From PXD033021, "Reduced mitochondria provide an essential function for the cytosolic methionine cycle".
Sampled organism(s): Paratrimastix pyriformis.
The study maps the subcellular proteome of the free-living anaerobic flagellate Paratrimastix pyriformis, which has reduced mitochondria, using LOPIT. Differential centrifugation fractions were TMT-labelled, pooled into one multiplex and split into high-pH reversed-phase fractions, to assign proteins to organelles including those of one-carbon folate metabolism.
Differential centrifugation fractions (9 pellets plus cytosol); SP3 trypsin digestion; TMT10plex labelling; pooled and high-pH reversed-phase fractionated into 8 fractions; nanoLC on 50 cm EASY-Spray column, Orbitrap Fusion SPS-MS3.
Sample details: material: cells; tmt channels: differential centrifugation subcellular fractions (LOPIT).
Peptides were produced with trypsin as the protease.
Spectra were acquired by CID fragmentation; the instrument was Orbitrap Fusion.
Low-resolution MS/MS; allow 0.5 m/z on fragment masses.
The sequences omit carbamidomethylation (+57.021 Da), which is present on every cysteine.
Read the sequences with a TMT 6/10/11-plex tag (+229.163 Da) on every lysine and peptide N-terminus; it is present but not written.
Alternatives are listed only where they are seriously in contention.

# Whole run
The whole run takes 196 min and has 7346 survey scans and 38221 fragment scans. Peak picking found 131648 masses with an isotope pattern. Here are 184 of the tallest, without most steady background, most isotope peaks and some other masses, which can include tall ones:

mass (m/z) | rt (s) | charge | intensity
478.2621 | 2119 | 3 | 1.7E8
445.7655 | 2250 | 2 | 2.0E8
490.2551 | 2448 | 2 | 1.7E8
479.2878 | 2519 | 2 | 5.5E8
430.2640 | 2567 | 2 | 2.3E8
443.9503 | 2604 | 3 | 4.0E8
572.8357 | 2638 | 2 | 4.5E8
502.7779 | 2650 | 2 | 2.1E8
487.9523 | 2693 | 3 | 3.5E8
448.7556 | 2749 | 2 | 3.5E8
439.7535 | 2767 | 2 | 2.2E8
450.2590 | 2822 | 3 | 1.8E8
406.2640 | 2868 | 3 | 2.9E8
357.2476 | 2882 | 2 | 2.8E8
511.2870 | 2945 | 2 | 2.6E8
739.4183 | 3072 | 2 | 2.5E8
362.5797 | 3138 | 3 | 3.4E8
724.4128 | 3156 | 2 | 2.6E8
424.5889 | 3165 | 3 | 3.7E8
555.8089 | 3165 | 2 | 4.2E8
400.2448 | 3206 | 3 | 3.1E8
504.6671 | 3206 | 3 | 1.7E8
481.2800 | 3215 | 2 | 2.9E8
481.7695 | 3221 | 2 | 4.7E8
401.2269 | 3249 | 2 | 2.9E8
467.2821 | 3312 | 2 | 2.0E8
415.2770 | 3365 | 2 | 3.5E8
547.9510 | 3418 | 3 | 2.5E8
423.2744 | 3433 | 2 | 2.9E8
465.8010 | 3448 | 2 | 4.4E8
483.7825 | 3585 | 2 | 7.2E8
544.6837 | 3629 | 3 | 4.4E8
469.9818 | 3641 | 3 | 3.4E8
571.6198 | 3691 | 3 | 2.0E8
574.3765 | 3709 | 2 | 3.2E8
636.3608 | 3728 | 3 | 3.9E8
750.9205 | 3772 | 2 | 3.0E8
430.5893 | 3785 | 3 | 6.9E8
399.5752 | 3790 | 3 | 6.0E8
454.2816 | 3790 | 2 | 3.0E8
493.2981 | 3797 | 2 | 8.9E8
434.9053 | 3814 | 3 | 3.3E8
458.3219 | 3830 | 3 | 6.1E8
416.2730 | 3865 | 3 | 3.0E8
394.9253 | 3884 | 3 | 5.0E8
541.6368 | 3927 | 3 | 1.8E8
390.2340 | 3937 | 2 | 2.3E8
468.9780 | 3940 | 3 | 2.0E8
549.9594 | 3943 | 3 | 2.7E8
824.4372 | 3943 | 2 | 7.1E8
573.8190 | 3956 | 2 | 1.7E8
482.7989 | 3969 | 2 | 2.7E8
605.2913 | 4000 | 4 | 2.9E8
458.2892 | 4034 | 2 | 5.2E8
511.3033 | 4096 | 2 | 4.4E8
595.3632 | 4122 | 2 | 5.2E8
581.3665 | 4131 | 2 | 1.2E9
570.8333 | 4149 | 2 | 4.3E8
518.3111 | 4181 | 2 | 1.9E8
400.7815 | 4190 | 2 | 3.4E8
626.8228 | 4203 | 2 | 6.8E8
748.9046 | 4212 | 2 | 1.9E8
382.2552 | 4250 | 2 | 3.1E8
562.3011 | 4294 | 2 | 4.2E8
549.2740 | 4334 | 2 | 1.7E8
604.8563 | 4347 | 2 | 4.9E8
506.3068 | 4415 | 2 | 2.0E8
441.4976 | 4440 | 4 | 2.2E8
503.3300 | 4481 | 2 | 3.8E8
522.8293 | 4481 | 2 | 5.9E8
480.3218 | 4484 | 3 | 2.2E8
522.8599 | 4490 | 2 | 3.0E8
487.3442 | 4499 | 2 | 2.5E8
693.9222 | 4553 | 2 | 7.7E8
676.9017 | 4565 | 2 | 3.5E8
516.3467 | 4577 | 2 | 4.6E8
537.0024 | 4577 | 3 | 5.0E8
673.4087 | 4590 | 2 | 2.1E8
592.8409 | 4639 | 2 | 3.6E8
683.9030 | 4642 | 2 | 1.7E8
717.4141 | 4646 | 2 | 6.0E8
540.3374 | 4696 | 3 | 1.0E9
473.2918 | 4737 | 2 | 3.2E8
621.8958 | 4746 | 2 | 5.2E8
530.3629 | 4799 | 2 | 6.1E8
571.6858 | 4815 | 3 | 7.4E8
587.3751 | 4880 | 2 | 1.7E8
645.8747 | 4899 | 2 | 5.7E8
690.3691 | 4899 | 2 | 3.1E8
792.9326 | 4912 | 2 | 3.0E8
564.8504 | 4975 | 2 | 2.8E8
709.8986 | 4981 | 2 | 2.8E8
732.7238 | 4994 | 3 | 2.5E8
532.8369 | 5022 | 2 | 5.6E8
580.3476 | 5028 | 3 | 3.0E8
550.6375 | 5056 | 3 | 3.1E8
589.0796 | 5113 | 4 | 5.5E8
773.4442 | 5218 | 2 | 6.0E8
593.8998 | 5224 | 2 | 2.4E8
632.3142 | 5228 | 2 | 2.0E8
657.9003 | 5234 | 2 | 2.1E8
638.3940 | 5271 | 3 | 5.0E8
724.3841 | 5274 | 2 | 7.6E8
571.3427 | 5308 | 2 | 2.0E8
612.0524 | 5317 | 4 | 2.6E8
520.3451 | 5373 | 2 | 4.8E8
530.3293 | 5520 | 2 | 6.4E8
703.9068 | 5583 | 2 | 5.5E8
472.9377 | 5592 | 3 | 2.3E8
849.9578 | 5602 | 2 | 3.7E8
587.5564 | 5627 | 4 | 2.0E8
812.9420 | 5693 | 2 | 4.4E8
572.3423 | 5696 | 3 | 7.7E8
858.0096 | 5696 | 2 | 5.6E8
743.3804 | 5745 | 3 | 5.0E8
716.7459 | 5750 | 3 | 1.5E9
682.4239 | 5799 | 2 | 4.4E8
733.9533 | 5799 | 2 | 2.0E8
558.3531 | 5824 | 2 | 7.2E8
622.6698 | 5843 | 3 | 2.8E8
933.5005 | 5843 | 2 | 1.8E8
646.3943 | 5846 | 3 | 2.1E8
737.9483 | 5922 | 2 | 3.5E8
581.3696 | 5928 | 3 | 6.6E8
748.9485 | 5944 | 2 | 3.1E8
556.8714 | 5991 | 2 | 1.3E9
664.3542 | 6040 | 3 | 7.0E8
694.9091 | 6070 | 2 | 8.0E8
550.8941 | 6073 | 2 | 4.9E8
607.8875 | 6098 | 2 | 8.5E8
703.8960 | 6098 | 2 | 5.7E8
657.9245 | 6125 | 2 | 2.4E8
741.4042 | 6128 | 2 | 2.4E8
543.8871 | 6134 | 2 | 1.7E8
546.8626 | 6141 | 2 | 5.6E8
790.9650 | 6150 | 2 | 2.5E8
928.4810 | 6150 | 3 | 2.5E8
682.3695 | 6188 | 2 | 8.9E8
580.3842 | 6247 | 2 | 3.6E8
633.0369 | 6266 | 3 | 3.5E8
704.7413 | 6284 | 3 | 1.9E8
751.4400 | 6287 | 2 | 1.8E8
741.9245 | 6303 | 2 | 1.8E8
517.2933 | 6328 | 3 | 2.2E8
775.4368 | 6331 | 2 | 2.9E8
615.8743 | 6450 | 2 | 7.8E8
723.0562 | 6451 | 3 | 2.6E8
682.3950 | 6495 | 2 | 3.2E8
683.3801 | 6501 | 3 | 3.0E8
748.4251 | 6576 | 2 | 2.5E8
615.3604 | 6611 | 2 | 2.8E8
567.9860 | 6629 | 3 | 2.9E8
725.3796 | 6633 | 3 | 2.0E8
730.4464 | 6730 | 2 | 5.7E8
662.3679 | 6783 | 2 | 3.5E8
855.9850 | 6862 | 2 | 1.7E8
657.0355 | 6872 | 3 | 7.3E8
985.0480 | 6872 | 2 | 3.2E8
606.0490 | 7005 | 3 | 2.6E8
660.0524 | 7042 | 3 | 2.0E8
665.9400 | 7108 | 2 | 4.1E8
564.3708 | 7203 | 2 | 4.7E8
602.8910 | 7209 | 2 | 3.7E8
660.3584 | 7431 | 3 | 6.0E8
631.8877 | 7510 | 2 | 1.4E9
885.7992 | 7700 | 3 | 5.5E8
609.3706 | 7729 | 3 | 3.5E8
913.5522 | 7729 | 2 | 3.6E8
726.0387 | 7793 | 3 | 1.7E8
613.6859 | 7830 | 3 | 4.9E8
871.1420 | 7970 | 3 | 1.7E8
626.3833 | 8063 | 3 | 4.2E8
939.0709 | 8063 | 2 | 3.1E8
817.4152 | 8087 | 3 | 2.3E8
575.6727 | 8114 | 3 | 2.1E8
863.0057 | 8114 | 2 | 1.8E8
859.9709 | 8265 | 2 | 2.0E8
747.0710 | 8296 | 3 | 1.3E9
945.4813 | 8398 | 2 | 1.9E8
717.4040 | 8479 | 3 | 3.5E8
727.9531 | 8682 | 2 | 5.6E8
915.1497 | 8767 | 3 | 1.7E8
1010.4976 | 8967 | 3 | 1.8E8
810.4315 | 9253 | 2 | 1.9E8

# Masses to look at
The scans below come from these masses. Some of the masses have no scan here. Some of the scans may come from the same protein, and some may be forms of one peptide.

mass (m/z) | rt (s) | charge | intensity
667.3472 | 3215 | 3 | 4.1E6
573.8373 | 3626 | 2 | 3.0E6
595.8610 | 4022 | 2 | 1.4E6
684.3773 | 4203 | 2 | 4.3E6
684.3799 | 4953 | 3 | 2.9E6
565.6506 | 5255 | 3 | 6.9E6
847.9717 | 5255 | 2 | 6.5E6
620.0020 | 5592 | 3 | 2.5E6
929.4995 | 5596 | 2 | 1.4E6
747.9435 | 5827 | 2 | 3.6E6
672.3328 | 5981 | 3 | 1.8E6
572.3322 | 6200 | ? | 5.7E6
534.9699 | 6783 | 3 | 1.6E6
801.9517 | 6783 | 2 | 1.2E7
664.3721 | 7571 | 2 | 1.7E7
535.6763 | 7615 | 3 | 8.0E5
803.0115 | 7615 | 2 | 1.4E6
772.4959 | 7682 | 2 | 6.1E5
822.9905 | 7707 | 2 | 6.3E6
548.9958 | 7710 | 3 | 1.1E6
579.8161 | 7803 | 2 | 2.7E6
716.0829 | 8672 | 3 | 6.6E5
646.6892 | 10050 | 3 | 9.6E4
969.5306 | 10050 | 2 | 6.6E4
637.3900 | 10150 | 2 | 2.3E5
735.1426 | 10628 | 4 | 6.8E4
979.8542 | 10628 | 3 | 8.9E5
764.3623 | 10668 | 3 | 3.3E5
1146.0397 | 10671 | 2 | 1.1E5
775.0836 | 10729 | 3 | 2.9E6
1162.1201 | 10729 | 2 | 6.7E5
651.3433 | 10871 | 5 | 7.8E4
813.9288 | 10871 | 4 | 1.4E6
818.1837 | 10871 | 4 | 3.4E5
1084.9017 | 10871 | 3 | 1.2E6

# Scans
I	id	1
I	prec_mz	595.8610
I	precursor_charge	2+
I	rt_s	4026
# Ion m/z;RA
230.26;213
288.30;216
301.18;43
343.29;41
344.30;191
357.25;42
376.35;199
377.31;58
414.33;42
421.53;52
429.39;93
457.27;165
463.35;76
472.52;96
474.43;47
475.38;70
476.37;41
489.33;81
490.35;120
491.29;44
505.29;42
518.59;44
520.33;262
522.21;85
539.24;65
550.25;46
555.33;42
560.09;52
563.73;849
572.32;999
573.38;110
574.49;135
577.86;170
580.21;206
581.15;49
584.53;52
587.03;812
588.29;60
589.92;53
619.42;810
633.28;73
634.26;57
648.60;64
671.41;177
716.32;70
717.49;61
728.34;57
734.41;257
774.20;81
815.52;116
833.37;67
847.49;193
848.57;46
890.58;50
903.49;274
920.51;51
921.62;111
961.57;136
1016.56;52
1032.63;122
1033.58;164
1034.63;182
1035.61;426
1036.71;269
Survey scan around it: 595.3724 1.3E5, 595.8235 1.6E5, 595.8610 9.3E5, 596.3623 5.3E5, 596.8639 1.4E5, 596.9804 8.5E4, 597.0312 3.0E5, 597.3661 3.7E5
Identified fragments:
y1: 376.35
y2: 463.35
y3: 520.33
y4: 619.42
y5: 734.41
y6: 847.49
b1: 344.30
b2: 457.27
b3: 572.32
b4: 671.41
b5: 728.34
b6: 815.52
b3-NH3: 555.33
a2: 429.39
p-H2O++: 587.03
y1 isotope: 377.31
b3 isotope: 573.38
y6 isotope: 848.57
Leading candidate: NLDVGSK [secure, 99%]
Source protein: Nicotinic receptor-associated protein 1 (PAPYR_5634, A0ABQ8ULT5)

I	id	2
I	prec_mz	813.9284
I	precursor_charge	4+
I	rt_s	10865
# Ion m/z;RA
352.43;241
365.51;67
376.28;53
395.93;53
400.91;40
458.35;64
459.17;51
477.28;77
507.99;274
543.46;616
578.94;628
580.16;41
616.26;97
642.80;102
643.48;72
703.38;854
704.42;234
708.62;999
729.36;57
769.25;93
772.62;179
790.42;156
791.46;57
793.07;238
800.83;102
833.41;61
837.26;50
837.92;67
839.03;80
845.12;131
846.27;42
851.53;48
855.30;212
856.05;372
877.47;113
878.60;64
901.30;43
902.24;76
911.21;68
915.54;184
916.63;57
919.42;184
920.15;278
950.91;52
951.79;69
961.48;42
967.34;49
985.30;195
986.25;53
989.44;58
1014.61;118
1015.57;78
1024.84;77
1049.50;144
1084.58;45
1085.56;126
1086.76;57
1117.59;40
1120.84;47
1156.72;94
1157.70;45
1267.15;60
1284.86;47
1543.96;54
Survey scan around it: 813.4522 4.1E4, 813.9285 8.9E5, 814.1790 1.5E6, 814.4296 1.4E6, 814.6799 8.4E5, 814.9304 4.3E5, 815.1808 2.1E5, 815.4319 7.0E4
Identified fragments:
y1: 376.28
y2: 477.28
y4: 703.38
y4++: 352.43
y5: 790.42
y5++: 395.93
y6: 877.47
y13++: 855.30
y14++: 919.42
y15++: 985.30
y16++: 1049.50
y17++: 1084.58
b4: 616.26
b5: 729.36
b7: 915.54
b8: 1014.61
b8++: 507.99
b9: 1085.56
b9++: 543.46
b10: 1156.72
b10++: 578.94
b11: 1284.86
b11++: 642.80
b12++: 708.62
b13: 1543.96
b13++: 772.62
b16++: 950.91
y4 isotope: 704.42
y5 isotope: 791.46
y6 isotope: 878.60
b7 isotope: 916.63
b10 isotope: 1157.70
Leading candidate: SADLLADVAAQMQPFLFQEASSPETK [secure, 99%]
Source protein: Uncharacterized protein (PAPYR_10654, A0ABQ8U5H4)

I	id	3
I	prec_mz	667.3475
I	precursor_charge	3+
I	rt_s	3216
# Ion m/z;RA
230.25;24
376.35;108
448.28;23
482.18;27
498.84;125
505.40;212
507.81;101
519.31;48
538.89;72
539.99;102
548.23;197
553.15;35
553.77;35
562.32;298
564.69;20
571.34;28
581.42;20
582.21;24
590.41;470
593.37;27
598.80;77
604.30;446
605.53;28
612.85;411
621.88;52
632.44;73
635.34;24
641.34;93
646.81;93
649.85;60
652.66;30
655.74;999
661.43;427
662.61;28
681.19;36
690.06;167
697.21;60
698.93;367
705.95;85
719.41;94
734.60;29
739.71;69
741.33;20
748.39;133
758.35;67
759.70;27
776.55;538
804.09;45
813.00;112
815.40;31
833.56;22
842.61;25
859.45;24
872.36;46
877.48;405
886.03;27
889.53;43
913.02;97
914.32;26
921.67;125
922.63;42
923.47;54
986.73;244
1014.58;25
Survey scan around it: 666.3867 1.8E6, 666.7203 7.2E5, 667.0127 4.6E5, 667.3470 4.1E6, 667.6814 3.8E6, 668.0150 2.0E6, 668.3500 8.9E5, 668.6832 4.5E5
Identified fragments:
y1: 376.35
y2: 505.40
y3: 604.30
y4: 719.41
y5: 776.55
y6: 877.48
y7: 1014.58
y7++: 507.81
y9++: 593.37
y10++: 621.88
y12++: 705.95
y15++: 842.61
b2: 448.28
b3: 519.31
b4: 590.41
b7: 815.40
b9: 986.73
b11++: 612.85
b12++: 641.34
b13++: 698.93
b14++: 748.39
b15++: 813.00
b13-H2O++: 690.06
p-H2O+++: 661.43
Leading candidate: SMAAPAGGNHTGDVEK [secure, 99%]
Source protein: Uncharacterized protein (PAPYR_8117, A0ABQ8UGT9)

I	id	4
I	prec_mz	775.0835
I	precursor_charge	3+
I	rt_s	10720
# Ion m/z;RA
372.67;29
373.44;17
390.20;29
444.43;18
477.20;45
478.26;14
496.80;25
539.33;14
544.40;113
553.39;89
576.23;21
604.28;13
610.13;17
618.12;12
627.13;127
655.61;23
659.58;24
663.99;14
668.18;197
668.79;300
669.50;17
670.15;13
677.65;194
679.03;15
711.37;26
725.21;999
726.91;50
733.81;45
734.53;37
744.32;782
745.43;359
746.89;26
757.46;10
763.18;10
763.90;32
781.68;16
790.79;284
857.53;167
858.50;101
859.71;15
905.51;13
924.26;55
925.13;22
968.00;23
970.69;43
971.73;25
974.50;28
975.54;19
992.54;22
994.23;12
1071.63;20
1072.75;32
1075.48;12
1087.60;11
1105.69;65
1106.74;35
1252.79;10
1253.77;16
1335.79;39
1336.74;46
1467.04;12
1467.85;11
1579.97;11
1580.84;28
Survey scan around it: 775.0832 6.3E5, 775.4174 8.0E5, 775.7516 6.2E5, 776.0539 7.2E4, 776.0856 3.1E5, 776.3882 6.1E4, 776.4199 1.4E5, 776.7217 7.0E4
Identified fragments:
y4: 390.20
y5: 477.20
y8: 744.32
y8++: 372.67
y9: 857.53
y10: 970.69
y11: 1071.63
b6: 992.54
b7: 1105.69
b7++: 553.39
b8++: 627.13
b9++: 677.65
b10++: 733.81
b11++: 790.79
b14++: 924.26
b6-H2O: 974.50
b9-H2O: 1335.79
b9-H2O++: 668.18
b10-H2O++: 725.21
y5 isotope: 478.26
y8 isotope: 745.43
y9 isotope: 858.50
y10 isotope: 971.73
b6-H2O isotope: 975.54
b7 isotope: 1106.74
Leading candidate: TICWDSLFTLIPAVSAGSR [secure, 99%]
Source protein: Uncharacterized protein (PAPYR_10654, A0ABQ8U5H4)

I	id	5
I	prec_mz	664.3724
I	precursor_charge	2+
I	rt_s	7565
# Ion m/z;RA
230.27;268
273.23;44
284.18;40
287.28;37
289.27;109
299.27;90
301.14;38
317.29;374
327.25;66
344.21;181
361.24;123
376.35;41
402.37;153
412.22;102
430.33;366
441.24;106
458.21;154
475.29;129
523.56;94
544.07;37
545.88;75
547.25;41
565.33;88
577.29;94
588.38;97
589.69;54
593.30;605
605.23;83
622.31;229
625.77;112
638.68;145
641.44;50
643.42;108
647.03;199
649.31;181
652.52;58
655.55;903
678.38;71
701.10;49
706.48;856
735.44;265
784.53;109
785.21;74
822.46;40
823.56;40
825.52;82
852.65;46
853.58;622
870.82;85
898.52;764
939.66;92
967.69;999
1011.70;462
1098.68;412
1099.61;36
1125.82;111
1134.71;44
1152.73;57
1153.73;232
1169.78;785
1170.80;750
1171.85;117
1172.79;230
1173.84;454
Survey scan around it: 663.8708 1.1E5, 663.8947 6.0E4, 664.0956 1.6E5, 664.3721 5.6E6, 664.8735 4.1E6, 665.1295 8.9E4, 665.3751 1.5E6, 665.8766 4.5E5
Identified fragments:
y2: 361.24
y3: 475.29
y4: 622.31
y5: 735.44
y6: 898.52
y7: 1011.70
b1: 317.29
b2: 430.33
b3: 593.30
b4: 706.48
b5: 853.58
b6: 967.69
b7: 1153.73
y2-NH3: 344.21
y3-NH3: 458.21
a1: 289.27
a2: 402.37
a3: 565.33
a5: 825.52
p-H2O++: 655.55
Leading candidate: SIYLFNWR [secure, 99%]
Source protein: CPBP family intramembrane metalloprotease (PAPYR_777, A0ABQ8UWB1)

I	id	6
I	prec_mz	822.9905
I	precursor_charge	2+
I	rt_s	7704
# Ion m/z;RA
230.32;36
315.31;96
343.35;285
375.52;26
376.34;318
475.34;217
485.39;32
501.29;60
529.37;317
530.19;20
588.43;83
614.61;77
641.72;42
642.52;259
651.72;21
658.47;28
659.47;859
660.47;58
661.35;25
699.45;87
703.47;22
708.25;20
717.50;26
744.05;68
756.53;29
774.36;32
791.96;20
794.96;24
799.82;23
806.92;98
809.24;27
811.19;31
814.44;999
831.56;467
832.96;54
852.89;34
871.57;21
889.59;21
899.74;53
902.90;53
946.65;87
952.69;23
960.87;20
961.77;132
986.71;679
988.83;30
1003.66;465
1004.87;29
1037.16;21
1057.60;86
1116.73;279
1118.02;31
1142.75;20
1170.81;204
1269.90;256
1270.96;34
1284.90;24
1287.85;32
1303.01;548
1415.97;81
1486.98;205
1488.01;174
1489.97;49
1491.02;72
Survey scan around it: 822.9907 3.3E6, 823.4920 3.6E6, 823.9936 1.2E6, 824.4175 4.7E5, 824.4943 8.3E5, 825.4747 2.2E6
Identified fragments:
y1: 376.34
y2: 475.34
y3: 588.43
y4: 659.47
y6: 831.56
y7: 946.65
y8: 1003.66
y9: 1116.73
y10: 1303.01
b1: 343.35
b2: 529.37
b3: 642.52
b4: 699.45
b6: 871.57
b7: 986.71
b8: 1057.60
b9: 1170.81
b10: 1269.90
y5-H2O: 756.53
y10-H2O: 1284.90
a1: 315.31
a2: 501.29
a3: 614.61
a9: 1142.75
b2 isotope: 530.19
y4 isotope: 660.47
b10 isotope: 1270.96
Leading candidate: IWLGDGDALVK [secure, 99%]
Source protein: Uncharacterized protein (PAPYR_8117, A0ABQ8UGT9)

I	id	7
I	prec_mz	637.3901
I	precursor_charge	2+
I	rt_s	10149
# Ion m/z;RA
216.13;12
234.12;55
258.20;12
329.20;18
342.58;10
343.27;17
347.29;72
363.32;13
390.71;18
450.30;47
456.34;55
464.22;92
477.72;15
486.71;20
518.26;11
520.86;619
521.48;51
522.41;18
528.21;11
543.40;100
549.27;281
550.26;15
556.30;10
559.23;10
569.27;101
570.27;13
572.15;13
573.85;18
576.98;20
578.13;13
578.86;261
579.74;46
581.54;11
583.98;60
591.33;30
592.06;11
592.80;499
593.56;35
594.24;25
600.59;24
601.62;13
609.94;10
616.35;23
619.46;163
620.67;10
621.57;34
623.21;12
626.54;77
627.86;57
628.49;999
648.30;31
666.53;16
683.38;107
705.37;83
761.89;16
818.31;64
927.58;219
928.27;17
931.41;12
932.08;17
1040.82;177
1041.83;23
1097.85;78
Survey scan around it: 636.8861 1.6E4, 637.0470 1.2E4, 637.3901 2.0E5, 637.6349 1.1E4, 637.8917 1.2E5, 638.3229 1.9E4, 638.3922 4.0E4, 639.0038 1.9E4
Identified fragments:
y3: 234.12
y4: 347.29
y6: 591.33
y7: 648.30
y8: 705.37
y9: 818.31
b2: 456.34
b3: 569.27
b4: 626.54
b5: 683.38
b7: 927.58
b8: 1040.82
b9: 1097.85
p-H2O++: 628.49
b3 isotope: 570.27
b8 isotope: 1041.83
Leading candidate: LLLGGPFLGSA [secure, 99%]
Source protein: Uncharacterized protein (PAPYR_10654, A0ABQ8U5H4)

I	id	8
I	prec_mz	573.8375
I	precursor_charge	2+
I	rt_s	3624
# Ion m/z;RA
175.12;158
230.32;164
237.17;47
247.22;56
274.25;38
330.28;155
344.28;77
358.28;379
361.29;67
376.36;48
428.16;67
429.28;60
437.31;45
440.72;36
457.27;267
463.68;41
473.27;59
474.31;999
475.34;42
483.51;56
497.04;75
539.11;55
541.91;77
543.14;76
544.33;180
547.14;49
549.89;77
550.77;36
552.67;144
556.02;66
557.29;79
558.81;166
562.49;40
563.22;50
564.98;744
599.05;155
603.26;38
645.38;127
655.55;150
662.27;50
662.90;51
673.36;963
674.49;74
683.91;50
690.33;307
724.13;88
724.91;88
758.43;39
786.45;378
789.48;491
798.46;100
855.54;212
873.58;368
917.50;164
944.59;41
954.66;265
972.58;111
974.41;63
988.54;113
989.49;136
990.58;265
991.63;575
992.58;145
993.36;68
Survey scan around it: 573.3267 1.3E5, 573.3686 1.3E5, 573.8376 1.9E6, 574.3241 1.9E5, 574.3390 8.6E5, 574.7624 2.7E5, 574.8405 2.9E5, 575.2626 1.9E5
Identified fragments:
y1: 175.12
y2: 274.25
y3: 361.29
y4: 474.31
y5: 603.26
y6: 690.33
y7: 789.48
b1: 358.28
b2: 457.27
b3: 544.33
b4: 673.36
b5: 786.45
b6: 873.58
b7: 972.58
y3-NH3: 344.28
b6-H2O: 855.54
a1: 330.28
a4: 645.38
a5: 758.43
a7: 944.59
p-H2O++: 564.98
y4 isotope: 475.34
b4 isotope: 674.49
Leading candidate: QVSEISVR [secure, 99%]
Source protein: Translation initiation factor eIF2B subunit alpha (PAPYR_1308, A0ABQ8USM2)

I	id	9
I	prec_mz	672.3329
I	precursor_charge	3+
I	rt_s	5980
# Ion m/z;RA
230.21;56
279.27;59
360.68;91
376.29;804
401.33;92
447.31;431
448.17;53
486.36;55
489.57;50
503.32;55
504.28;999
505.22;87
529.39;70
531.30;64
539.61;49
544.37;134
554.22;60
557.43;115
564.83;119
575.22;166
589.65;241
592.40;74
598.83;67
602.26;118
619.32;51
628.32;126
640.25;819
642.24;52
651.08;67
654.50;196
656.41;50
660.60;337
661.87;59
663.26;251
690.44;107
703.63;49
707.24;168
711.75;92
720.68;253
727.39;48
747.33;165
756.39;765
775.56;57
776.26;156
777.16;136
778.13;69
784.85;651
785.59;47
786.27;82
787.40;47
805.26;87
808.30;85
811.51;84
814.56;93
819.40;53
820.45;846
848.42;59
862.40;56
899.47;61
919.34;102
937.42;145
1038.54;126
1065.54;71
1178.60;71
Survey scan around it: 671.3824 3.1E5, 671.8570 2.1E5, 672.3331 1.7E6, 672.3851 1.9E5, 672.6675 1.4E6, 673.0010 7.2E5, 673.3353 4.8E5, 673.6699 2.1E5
Identified fragments: no assignments
Leading candidate: unknown

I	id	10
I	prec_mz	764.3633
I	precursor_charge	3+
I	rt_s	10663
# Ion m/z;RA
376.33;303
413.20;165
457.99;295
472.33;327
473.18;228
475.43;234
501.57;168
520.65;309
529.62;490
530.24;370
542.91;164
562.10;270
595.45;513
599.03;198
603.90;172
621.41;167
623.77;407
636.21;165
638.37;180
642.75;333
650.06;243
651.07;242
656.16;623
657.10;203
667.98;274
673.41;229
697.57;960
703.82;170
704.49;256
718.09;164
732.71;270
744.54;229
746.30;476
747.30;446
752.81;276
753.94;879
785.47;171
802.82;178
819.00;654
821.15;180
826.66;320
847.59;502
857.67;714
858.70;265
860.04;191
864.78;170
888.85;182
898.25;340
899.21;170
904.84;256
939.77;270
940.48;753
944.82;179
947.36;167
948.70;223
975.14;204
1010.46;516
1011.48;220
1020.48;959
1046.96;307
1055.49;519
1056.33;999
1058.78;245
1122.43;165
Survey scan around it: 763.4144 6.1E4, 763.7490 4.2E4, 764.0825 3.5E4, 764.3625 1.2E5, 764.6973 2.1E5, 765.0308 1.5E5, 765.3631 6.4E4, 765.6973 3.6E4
Identified fragments:
y3: 413.20
y5: 599.03
y6: 656.16
y8: 898.25
b4: 673.41
b10++: 595.45
b11++: 623.77
b12++: 697.57
b13++: 753.94
b17++: 939.77
b18++: 1020.48
b19++: 1055.49
y6 isotope: 657.10
y8 isotope: 899.21
Leading candidate: LGLCALGSGMGFLEGDACAY [probable, 90%]
Source protein: Uncharacterized protein (PAPYR_10654, A0ABQ8U5H4)

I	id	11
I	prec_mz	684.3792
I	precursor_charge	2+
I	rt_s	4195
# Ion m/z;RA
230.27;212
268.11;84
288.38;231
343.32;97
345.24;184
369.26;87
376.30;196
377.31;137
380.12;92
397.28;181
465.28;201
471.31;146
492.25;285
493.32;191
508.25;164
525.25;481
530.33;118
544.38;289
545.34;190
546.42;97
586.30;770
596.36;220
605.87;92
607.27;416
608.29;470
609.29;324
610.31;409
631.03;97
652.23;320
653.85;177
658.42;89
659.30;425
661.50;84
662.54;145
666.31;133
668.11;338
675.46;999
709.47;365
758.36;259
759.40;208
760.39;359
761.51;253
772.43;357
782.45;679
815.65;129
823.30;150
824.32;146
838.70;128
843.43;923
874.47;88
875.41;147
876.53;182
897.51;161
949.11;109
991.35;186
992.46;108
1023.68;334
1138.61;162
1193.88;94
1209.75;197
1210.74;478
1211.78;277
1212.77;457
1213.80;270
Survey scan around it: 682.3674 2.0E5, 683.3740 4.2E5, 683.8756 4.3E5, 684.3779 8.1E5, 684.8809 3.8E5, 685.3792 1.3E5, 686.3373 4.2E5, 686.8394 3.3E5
Identified fragments:
y5: 525.25
y6: 596.36
y7: 709.47
y10: 1023.68
b1: 345.24
b3: 530.33
b4: 659.30
b5: 772.43
b6: 843.43
y5-NH3: 508.25
p-H2O++: 675.46
Leading candidate: DGQELAPPVGR [secure, 99%]
Source protein: Cleavage and polyadenylation specificity factor CPSF30 (PAPYR_2349, A0ABQ8UQ62)

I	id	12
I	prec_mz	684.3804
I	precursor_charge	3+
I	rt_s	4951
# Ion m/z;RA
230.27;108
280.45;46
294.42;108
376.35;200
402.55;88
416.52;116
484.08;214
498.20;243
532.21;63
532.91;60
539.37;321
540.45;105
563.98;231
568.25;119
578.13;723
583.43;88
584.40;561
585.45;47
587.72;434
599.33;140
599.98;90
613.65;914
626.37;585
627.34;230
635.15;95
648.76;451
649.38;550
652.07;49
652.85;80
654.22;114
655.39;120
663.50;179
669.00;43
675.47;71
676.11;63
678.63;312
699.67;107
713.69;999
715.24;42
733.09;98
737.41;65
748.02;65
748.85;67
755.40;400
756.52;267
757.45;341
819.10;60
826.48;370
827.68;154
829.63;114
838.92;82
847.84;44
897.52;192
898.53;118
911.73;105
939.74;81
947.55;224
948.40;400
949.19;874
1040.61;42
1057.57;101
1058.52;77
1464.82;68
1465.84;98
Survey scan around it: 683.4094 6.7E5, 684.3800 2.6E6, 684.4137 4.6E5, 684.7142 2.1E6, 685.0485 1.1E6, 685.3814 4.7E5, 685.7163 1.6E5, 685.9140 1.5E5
Identified fragments:
y1: 376.35
y2: 539.37
y3: 626.37
y4: 755.40
y5: 826.48
y6: 897.52
y7: 1057.57
y10: 1464.82
y10++: 733.09
b1++: 294.42
b3++: 416.52
b5++: 578.13
b6++: 613.65
b7++: 648.76
b8++: 713.69
b10++: 838.92
y4-H2O: 737.41
y7-NH3: 1040.61
y9-H2O++: 675.47
b9-H2O++: 748.02
b10-H2O++: 829.63
p-H2O+++: 678.63
y2 isotope: 540.45
y3 isotope: 627.34
y5 isotope: 827.68
y6 isotope: 898.53
y7 isotope: 1058.52
Leading candidate: KPFYCAAESYK [secure, 99%]
Source protein: Translation initiation factor eIF2B subunit alpha (PAPYR_1308, A0ABQ8USM2)

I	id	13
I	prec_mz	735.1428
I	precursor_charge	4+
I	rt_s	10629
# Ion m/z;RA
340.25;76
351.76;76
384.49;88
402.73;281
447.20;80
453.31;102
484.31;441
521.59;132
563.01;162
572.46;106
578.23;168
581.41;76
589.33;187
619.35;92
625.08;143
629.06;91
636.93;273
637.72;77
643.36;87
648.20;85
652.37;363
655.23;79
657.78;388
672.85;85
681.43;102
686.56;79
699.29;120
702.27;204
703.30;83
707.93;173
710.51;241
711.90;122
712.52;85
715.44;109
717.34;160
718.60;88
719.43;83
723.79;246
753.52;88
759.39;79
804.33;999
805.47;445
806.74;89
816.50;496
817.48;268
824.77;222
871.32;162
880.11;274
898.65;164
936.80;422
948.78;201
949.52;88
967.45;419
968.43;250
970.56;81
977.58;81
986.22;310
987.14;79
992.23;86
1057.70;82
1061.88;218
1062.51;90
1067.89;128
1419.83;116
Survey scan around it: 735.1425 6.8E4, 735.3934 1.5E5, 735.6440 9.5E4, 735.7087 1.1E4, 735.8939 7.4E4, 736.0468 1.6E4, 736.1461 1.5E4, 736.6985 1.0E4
Identified fragments:
y7: 804.33
y7++: 402.73
y8: 967.45
y8++: 484.31
y11++: 655.23
y14++: 824.77
y16++: 948.78
y18++: 1061.88
b3: 589.33
b4++: 351.76
b5: 816.50
b10: 1419.83
b10++: 710.51
b11++: 759.39
b13++: 880.11
b14++: 936.80
b15++: 986.22
y7 isotope: 805.47
b5 isotope: 817.48
y8 isotope: 968.43
Leading candidate: FLVLNPETFEPLEIVYPSTESQR [probable, 90%]
Source protein: Uncharacterized protein (PAPYR_10654, A0ABQ8U5H4)

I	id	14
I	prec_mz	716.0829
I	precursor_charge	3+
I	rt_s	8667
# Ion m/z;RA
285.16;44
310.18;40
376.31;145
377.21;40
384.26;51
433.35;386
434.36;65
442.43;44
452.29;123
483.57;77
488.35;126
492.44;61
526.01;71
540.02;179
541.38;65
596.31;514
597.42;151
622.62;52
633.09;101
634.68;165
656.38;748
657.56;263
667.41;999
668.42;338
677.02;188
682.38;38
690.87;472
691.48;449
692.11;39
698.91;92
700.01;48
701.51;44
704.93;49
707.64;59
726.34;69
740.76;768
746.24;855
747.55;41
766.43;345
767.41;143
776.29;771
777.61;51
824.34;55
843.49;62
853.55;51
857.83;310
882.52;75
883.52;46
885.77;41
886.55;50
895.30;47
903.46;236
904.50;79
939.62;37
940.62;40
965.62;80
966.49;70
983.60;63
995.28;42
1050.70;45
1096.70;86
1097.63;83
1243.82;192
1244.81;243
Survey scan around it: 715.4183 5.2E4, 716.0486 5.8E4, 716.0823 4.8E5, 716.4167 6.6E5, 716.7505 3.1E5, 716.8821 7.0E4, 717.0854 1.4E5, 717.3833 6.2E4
Identified fragments:
y1: 376.31
y2: 433.35
y3: 596.31
y4: 667.41
y5: 766.43
y6: 903.46
y6++: 452.29
y7: 1050.70
y7++: 526.01
y9++: 633.09
y11++: 746.24
b2: 442.43
b3: 541.38
b4: 656.38
b6: 882.52
b7: 983.60
b7++: 492.44
b8: 1096.70
b9: 1243.82
b10++: 690.87
b11++: 740.76
b12++: 776.29
b13++: 857.83
b7-H2O: 965.62
b8-H2O++: 540.02
y1 isotope: 377.21
y2 isotope: 434.36
y3 isotope: 597.42
b4 isotope: 657.56
y4 isotope: 668.42
y5 isotope: 767.41
b6 isotope: 883.52
y6 isotope: 904.50
Leading candidate: LVVDPETIFHVAYGK [secure, 99%]
Source protein: Uncharacterized protein (PAPYR_8649, A0ABQ8UA66)

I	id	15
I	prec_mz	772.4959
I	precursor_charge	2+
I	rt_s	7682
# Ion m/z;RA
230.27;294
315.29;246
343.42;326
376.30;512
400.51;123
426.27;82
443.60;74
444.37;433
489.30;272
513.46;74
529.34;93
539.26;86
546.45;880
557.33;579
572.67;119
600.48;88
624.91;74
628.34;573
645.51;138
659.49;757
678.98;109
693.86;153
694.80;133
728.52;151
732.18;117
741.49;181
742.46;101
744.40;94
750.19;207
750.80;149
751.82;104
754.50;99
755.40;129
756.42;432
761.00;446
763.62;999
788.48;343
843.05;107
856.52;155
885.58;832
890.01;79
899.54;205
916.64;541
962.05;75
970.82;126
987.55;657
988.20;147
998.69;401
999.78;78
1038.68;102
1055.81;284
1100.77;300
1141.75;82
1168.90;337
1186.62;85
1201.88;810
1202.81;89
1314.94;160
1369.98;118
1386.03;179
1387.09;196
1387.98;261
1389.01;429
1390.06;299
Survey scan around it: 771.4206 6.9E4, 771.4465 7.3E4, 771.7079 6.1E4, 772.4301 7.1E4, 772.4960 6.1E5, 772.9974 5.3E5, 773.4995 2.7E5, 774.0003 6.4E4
Identified fragments:
y1: 376.30
y2: 489.30
y3: 546.45
y4: 659.49
y5: 788.48
y6: 916.64
y7: 987.55
y8: 1100.77
y9: 1201.88
b1: 343.42
b2: 444.37
b3: 557.33
b4: 628.34
b5: 756.42
b6: 885.58
b7: 998.69
b8: 1055.81
b9: 1168.90
y6-NH3: 899.54
b2-H2O: 426.27
b3-H2O: 539.26
b8-NH3: 1038.68
a1: 315.29
a4: 600.48
a5: 728.52
a3 or y3-NH3: 529.34
p-H2O++: 763.62
b7 isotope: 999.78
y9 isotope: 1202.81
Leading candidate: LTLAQELGLK [secure, 99%]
Source protein: 3'-5' exonuclease (PAPYR_11504, A0ABQ8U986)

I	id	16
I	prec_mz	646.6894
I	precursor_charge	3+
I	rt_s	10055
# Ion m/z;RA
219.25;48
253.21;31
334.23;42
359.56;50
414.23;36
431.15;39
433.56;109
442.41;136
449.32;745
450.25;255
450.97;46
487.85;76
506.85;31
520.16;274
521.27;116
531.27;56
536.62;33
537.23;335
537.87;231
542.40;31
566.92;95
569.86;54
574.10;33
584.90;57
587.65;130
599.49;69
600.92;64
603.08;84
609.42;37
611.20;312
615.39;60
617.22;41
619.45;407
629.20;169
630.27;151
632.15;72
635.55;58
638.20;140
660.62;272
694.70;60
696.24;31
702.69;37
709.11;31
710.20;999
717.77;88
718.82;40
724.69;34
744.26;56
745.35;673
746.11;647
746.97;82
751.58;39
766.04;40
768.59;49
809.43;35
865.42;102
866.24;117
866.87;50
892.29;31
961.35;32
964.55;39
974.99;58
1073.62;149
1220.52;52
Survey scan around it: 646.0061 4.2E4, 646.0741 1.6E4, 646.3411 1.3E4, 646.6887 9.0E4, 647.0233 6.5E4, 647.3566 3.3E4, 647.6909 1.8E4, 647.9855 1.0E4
Identified fragments:
y2: 253.21
y4: 449.32
y5: 520.16
y6: 619.45
y8: 865.42
y8++: 433.56
y9: 964.55
b2: 414.23
b7: 1073.62
b7++: 537.23
b8++: 611.20
b9++: 660.62
b10++: 710.20
b11++: 745.35
y3-H2O: 334.23
y4 isotope: 450.25
y5 isotope: 521.27
Leading candidate: ALWDCVVFVVAPVHP [secure, 99%]
Source protein: CPBP family intramembrane metalloprotease (PAPYR_777, A0ABQ8UWB1)

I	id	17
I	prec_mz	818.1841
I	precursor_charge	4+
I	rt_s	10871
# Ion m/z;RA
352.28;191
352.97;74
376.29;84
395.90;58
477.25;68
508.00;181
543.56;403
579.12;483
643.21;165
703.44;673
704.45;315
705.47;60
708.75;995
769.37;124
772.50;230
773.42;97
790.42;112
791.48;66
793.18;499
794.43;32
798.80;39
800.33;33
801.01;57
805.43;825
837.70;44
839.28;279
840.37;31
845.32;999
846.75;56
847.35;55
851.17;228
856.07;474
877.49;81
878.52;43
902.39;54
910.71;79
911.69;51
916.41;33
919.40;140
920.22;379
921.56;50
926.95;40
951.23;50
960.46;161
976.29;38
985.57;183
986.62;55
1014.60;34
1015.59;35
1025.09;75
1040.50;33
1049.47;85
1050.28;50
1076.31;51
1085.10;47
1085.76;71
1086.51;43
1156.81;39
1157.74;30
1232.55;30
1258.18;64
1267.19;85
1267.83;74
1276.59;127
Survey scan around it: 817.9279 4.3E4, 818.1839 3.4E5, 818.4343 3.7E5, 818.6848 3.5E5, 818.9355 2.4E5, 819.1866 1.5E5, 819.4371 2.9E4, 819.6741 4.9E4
Identified fragments:
y1: 376.29
y2: 477.25
y4: 703.44
y4++: 352.28
y5: 790.42
y5++: 395.90
y6: 877.49
y14++: 919.40
b6: 800.33
b8: 1014.60
b8++: 508.00
b9: 1085.76
b9++: 543.56
b10: 1156.81
b10++: 579.12
y5-H2O or a6: 772.50
y4 isotope: 704.45
y5 isotope: 791.48
y6 isotope: 878.52
b10 isotope: 1157.74
Leading candidate: SADLLADVAAQM(+15.99)QPFLFQEASSPETK selected as M+1 [probable, 85%] or another sequence or form [outside chance, 15%]
Source protein: Uncharacterized protein (PAPYR_10654, A0ABQ8U5H4)

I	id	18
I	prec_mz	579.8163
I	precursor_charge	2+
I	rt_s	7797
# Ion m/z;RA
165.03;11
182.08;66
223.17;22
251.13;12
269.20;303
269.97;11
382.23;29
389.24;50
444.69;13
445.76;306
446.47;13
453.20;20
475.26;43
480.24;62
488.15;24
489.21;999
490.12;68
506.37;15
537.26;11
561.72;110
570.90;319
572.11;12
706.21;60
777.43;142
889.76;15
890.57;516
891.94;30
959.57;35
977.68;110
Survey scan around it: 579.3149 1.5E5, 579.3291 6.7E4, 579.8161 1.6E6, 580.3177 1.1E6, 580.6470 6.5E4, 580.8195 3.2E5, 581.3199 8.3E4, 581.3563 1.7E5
Identified fragments:
y1: 182.08
y2: 269.20
y3: 382.23
b2: 506.37
b5: 777.43
b6: 890.57
b7: 977.68
y2-H2O: 251.13
b7-H2O: 959.57
p-H2O++: 570.90
Leading candidate: YLAEALSY [secure, 99%]
Source protein: Uncharacterized protein (PAPYR_10654, A0ABQ8U5H4)

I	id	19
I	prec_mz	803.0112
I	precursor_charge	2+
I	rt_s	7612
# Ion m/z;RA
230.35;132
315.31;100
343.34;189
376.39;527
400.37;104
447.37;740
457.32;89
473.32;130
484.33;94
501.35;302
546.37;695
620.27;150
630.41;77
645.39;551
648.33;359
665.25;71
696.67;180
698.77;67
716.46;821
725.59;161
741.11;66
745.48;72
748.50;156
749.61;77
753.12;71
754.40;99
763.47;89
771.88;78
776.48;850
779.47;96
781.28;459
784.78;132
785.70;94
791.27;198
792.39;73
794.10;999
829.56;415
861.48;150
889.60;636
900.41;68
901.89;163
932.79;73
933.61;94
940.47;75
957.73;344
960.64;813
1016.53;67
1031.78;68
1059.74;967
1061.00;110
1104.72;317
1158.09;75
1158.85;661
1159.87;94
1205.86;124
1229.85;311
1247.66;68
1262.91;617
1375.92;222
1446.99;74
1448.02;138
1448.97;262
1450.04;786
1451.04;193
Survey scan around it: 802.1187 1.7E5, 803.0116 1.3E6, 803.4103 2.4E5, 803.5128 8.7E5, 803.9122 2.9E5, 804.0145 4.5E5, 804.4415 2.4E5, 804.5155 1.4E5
Identified fragments:
y1: 376.39
y2: 447.37
y3: 546.37
y4: 645.39
y5: 716.46
y6: 829.56
y7: 957.73
y8: 1104.72
y9: 1205.86
y10: 1262.91
b1: 343.34
b2: 400.37
b3: 501.35
b4: 648.33
b5: 776.48
b6: 889.60
b7: 960.64
b8: 1059.74
b9: 1158.85
b10: 1229.85
b3-NH3: 484.33
b4-H2O: 630.41
a1: 315.31
a3: 473.32
a5: 748.50
a8: 1031.78
p-H2O++: 794.10
b9 isotope: 1159.87
Leading candidate: LGTFQLAVVAK [secure, 99%]
Source protein: Translation initiation factor eIF2B subunit alpha (PAPYR_1308, A0ABQ8USM2)

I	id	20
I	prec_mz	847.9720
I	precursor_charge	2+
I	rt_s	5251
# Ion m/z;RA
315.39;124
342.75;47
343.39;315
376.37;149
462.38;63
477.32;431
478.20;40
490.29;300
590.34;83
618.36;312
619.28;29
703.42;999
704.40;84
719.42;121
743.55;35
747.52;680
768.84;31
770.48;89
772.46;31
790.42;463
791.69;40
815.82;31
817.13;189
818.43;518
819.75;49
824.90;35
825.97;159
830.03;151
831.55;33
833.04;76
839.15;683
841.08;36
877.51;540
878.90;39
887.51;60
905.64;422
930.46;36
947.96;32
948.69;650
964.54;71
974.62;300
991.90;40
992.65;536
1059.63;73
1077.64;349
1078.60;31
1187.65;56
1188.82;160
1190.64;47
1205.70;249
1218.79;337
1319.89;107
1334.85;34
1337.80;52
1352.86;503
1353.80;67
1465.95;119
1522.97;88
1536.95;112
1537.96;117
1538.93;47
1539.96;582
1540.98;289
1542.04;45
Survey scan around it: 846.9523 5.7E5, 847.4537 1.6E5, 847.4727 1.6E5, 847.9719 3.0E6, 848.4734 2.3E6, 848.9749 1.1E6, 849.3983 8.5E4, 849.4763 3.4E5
Relative to scan 2, this peptide measures about 1557.76 Da lighter. The peaks in common include scan 2's y1, y2, y4, y5 and y6.
Identified fragments:
y1: 376.37
y2: 477.32
y4: 703.42
y5: 790.42
y6: 877.51
y7: 948.69
y8: 1077.64
y9: 1205.70
y10: 1352.86
b1: 343.39
b2: 490.29
b3: 618.36
b4: 747.52
b5: 818.43
b6: 905.64
b7: 992.65
b9: 1218.79
b10: 1319.89
y5-H2O: 772.46
y7-H2O: 930.46
y8-H2O: 1059.63
y9-H2O: 1187.65
y9-NH3: 1188.82
y10-H2O: 1334.85
b6-H2O: 887.51
b7-H2O: 974.62
a1: 315.39
a2: 462.38
a3: 590.34
a4: 719.42
a7: 964.54
a9: 1190.64
p-H2O++: 839.15
y2 isotope: 478.20
b3 isotope: 619.28
y4 isotope: 704.40
y8 isotope: 1078.60
y10 isotope: 1353.80
Leading candidate: LFQEASSPETK [secure, 99%]
Source protein: Uncharacterized protein (PAPYR_10654, A0ABQ8U5H4)

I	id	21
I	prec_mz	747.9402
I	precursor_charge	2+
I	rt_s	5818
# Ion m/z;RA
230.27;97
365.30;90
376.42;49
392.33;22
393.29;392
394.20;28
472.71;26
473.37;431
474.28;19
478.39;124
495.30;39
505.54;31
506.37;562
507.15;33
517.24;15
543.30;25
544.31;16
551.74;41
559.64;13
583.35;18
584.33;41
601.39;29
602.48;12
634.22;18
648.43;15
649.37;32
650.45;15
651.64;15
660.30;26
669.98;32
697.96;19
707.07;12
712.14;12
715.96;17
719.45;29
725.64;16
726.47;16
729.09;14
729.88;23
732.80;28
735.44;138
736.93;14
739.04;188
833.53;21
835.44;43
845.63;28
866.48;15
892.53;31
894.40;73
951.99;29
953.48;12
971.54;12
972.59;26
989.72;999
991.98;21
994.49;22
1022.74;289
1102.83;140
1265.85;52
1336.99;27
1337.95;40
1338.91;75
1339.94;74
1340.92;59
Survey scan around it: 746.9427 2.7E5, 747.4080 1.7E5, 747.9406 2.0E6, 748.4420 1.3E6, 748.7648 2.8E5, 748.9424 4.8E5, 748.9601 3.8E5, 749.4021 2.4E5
Identified fragments:
y1: 376.42
y2: 473.37
y3: 601.39
y5: 835.44
y6: 892.53
y7: 989.72
y7++: 495.30
y8: 1102.83
b1: 393.29
b2: 506.37
b4: 660.30
b6: 894.40
b7: 1022.74
y3-NH3: 584.33
y7-NH3: 972.59
a1: 365.30
a2: 478.39
a5: 719.45
p-H2O++: 739.04
b1 isotope: 394.20
y2 isotope: 474.28
y3 isotope: 602.48
Leading candidate: YLPGSFQPK [secure, 99%]
Source protein: MYND-type domain-containing protein (PAPYR_2774, A0ABQ8UQ21)

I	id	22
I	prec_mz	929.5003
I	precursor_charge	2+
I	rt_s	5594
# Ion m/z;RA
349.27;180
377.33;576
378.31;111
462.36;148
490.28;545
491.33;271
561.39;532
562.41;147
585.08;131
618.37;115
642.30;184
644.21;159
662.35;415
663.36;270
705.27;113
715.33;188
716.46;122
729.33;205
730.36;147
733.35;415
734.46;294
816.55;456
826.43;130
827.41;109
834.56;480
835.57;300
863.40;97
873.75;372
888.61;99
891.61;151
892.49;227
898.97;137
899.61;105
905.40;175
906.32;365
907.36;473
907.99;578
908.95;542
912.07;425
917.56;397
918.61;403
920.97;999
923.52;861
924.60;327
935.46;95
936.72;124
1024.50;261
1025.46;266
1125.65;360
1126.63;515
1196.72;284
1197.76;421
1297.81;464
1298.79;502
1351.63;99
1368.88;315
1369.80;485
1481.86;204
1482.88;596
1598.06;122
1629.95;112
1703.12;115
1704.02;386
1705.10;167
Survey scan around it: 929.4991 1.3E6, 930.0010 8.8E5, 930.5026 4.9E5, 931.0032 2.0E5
Identified fragments:
y6: 642.30
y7: 729.33
y8: 826.43
y9: 923.52
y10: 1024.50
y11: 1125.65
y12: 1196.72
y13: 1297.81
y14: 1368.88
y15: 1481.86
b1: 377.33
b2: 490.28
b3: 561.39
b4: 662.35
b5: 733.35
b6: 834.56
b7: 935.46
y9-H2O: 905.40
y14-NH3: 1351.63
b6-H2O: 816.55
b7-H2O: 917.56
a1: 349.27
a2: 462.36
b1 isotope: 378.31
b3 isotope: 562.41
b6 isotope: 835.57
y9 isotope: 924.60
Leading candidate: FLATATTPPSGPPESR [secure, 99%]
Source protein: Uncharacterized protein (PAPYR_10654, A0ABQ8U5H4)

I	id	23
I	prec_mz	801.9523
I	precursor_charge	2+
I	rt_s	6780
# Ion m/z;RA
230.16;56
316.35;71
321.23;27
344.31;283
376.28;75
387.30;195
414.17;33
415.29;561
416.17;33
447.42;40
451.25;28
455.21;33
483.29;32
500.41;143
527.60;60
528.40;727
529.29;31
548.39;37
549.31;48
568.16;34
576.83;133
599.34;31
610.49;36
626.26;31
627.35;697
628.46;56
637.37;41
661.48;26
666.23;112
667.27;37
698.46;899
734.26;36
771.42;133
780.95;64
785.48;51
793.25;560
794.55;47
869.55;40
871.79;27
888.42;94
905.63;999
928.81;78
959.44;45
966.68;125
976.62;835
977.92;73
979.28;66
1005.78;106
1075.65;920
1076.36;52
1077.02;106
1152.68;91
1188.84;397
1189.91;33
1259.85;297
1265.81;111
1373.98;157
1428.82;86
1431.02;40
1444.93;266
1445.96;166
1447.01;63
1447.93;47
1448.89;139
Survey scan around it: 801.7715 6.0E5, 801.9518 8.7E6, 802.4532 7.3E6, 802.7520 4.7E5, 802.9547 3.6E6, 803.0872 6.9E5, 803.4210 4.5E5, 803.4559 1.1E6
Identified fragments:
y3: 451.25
y4: 637.37
y7: 905.63
y8: 976.62
y9: 1075.65
y10: 1188.84
y11: 1259.85
b1: 344.31
b2: 415.29
b3: 528.40
b4: 627.35
b5: 698.46
b8: 966.68
b9: 1152.68
b10: 1265.81
b11: 1428.82
y2-NH3: 321.23
b4-NH3: 610.49
a1: 316.35
a2: 387.30
a3: 500.41
p-H2O++: 793.25
b2 isotope: 416.17
b3 isotope: 529.29
b4 isotope: 628.46
y10 isotope: 1189.91
Leading candidate: NAIVAPGNWLYR [secure, 99%]
Source protein: Uncharacterized protein (PAPYR_8117, A0ABQ8UGT9)

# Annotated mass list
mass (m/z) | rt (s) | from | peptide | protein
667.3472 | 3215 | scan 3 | SMAAPAGGNHTGDVEK | Uncharacterized protein (A0ABQ8UGT9)
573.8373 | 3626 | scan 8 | QVSEISVR | Translation initiation factor eIF2B subunit alpha (A0ABQ8USM2)
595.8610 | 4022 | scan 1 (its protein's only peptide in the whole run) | NLDVGSK | Nicotinic receptor-associated protein 1 (A0ABQ8ULT5) (rests on one peptide)
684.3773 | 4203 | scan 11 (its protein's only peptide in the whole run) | DGQELAPPVGR | Cleavage and polyadenylation specificity factor CPSF30 (A0ABQ8UQ62) (rests on one peptide)
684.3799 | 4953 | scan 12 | KPFYCAAESYK | Translation initiation factor eIF2B subunit alpha (A0ABQ8USM2)
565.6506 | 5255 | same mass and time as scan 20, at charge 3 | LFQEASSPETK | Uncharacterized protein (A0ABQ8U5H4)
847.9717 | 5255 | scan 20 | LFQEASSPETK | Uncharacterized protein (A0ABQ8U5H4)
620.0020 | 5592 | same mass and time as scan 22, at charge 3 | FLATATTPPSGPPESR | Uncharacterized protein (A0ABQ8U5H4)
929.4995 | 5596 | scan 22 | FLATATTPPSGPPESR | Uncharacterized protein (A0ABQ8U5H4)
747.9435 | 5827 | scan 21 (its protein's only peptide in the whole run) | YLPGSFQPK | MYND-type domain-containing protein (A0ABQ8UQ21) (rests on one peptide)
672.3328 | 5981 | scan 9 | unlabelled | -
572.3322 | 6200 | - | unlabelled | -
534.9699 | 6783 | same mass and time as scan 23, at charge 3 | NAIVAPGNWLYR | Uncharacterized protein (A0ABQ8UGT9)
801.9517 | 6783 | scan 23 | NAIVAPGNWLYR | Uncharacterized protein (A0ABQ8UGT9)
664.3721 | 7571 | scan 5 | SIYLFNWR | CPBP family intramembrane metalloprotease (A0ABQ8UWB1)
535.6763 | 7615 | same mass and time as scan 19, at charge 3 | LGTFQLAVVAK | Translation initiation factor eIF2B subunit alpha (A0ABQ8USM2)
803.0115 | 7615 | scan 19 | LGTFQLAVVAK | Translation initiation factor eIF2B subunit alpha (A0ABQ8USM2)
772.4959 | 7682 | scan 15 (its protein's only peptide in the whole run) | LTLAQELGLK | 3'-5' exonuclease (A0ABQ8U986) (rests on one peptide)
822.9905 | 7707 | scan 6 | IWLGDGDALVK | Uncharacterized protein (A0ABQ8UGT9)
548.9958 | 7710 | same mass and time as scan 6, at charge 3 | IWLGDGDALVK | Uncharacterized protein (A0ABQ8UGT9)
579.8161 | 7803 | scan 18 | YLAEALSY | Uncharacterized protein (A0ABQ8U5H4)
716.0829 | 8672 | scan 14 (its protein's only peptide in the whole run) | LVVDPETIFHVAYGK | Uncharacterized protein (A0ABQ8UA66) (rests on one peptide)
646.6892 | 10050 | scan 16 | ALWDCVVFVVAPVHP | CPBP family intramembrane metalloprotease (A0ABQ8UWB1)
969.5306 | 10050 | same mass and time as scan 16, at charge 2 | ALWDCVVFVVAPVHP | CPBP family intramembrane metalloprotease (A0ABQ8UWB1)
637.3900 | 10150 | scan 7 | LLLGGPFLGSA | Uncharacterized protein (A0ABQ8U5H4)
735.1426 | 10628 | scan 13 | FLVLNPETFEPLEIVYPSTESQR | Uncharacterized protein (A0ABQ8U5H4)
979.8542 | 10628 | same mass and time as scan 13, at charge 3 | FLVLNPETFEPLEIVYPSTESQR | Uncharacterized protein (A0ABQ8U5H4)
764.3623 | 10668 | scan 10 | LGLCALGSGMGFLEGDACAY | Uncharacterized protein (A0ABQ8U5H4)
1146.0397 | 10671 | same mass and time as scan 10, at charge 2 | LGLCALGSGMGFLEGDACAY | Uncharacterized protein (A0ABQ8U5H4)
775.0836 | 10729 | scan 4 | TICWDSLFTLIPAVSAGSR | Uncharacterized protein (A0ABQ8U5H4)
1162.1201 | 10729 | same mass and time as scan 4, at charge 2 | TICWDSLFTLIPAVSAGSR | Uncharacterized protein (A0ABQ8U5H4)
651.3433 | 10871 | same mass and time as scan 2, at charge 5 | SADLLADVAAQMQPFLFQEASSPETK | Uncharacterized protein (A0ABQ8U5H4)
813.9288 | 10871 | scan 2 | SADLLADVAAQMQPFLFQEASSPETK | Uncharacterized protein (A0ABQ8U5H4)
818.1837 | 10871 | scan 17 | SADLLADVAAQM(+15.99)QPFLFQEASSPETK selected as M+1 | Uncharacterized protein (A0ABQ8U5H4)
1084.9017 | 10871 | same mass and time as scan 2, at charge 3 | SADLLADVAAQMQPFLFQEASSPETK | Uncharacterized protein (A0ABQ8U5H4)

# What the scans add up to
- Scans 2, 4, 7, 10, 13, 17, 18, 20 and 22: 8 peptides of Uncharacterized protein (PAPYR_10654, A0ABQ8U5H4). These scans cover residues 43-58, 61-79, 205-212, 340-350, 352-374, 973-998 and 1075-1094 of its 2111 residues.
- Scans 3, 6 and 23: 3 peptides of Uncharacterized protein (PAPYR_8117, A0ABQ8UGT9). These scans cover residues 316-331, 536-546 and 551-562 of its 574 residues.
- Scans 5 and 16: 2 peptides of CPBP family intramembrane metalloprotease (PAPYR_777, A0ABQ8UWB1). These scans cover residues 95-102 and 234-248 of its 248 residues.
- Scans 8, 12 and 19: 3 peptides of Translation initiation factor eIF2B subunit alpha (PAPYR_1308, A0ABQ8USM2). These scans cover residues 63-70, 218-228 and 232-242 of its 316 residues.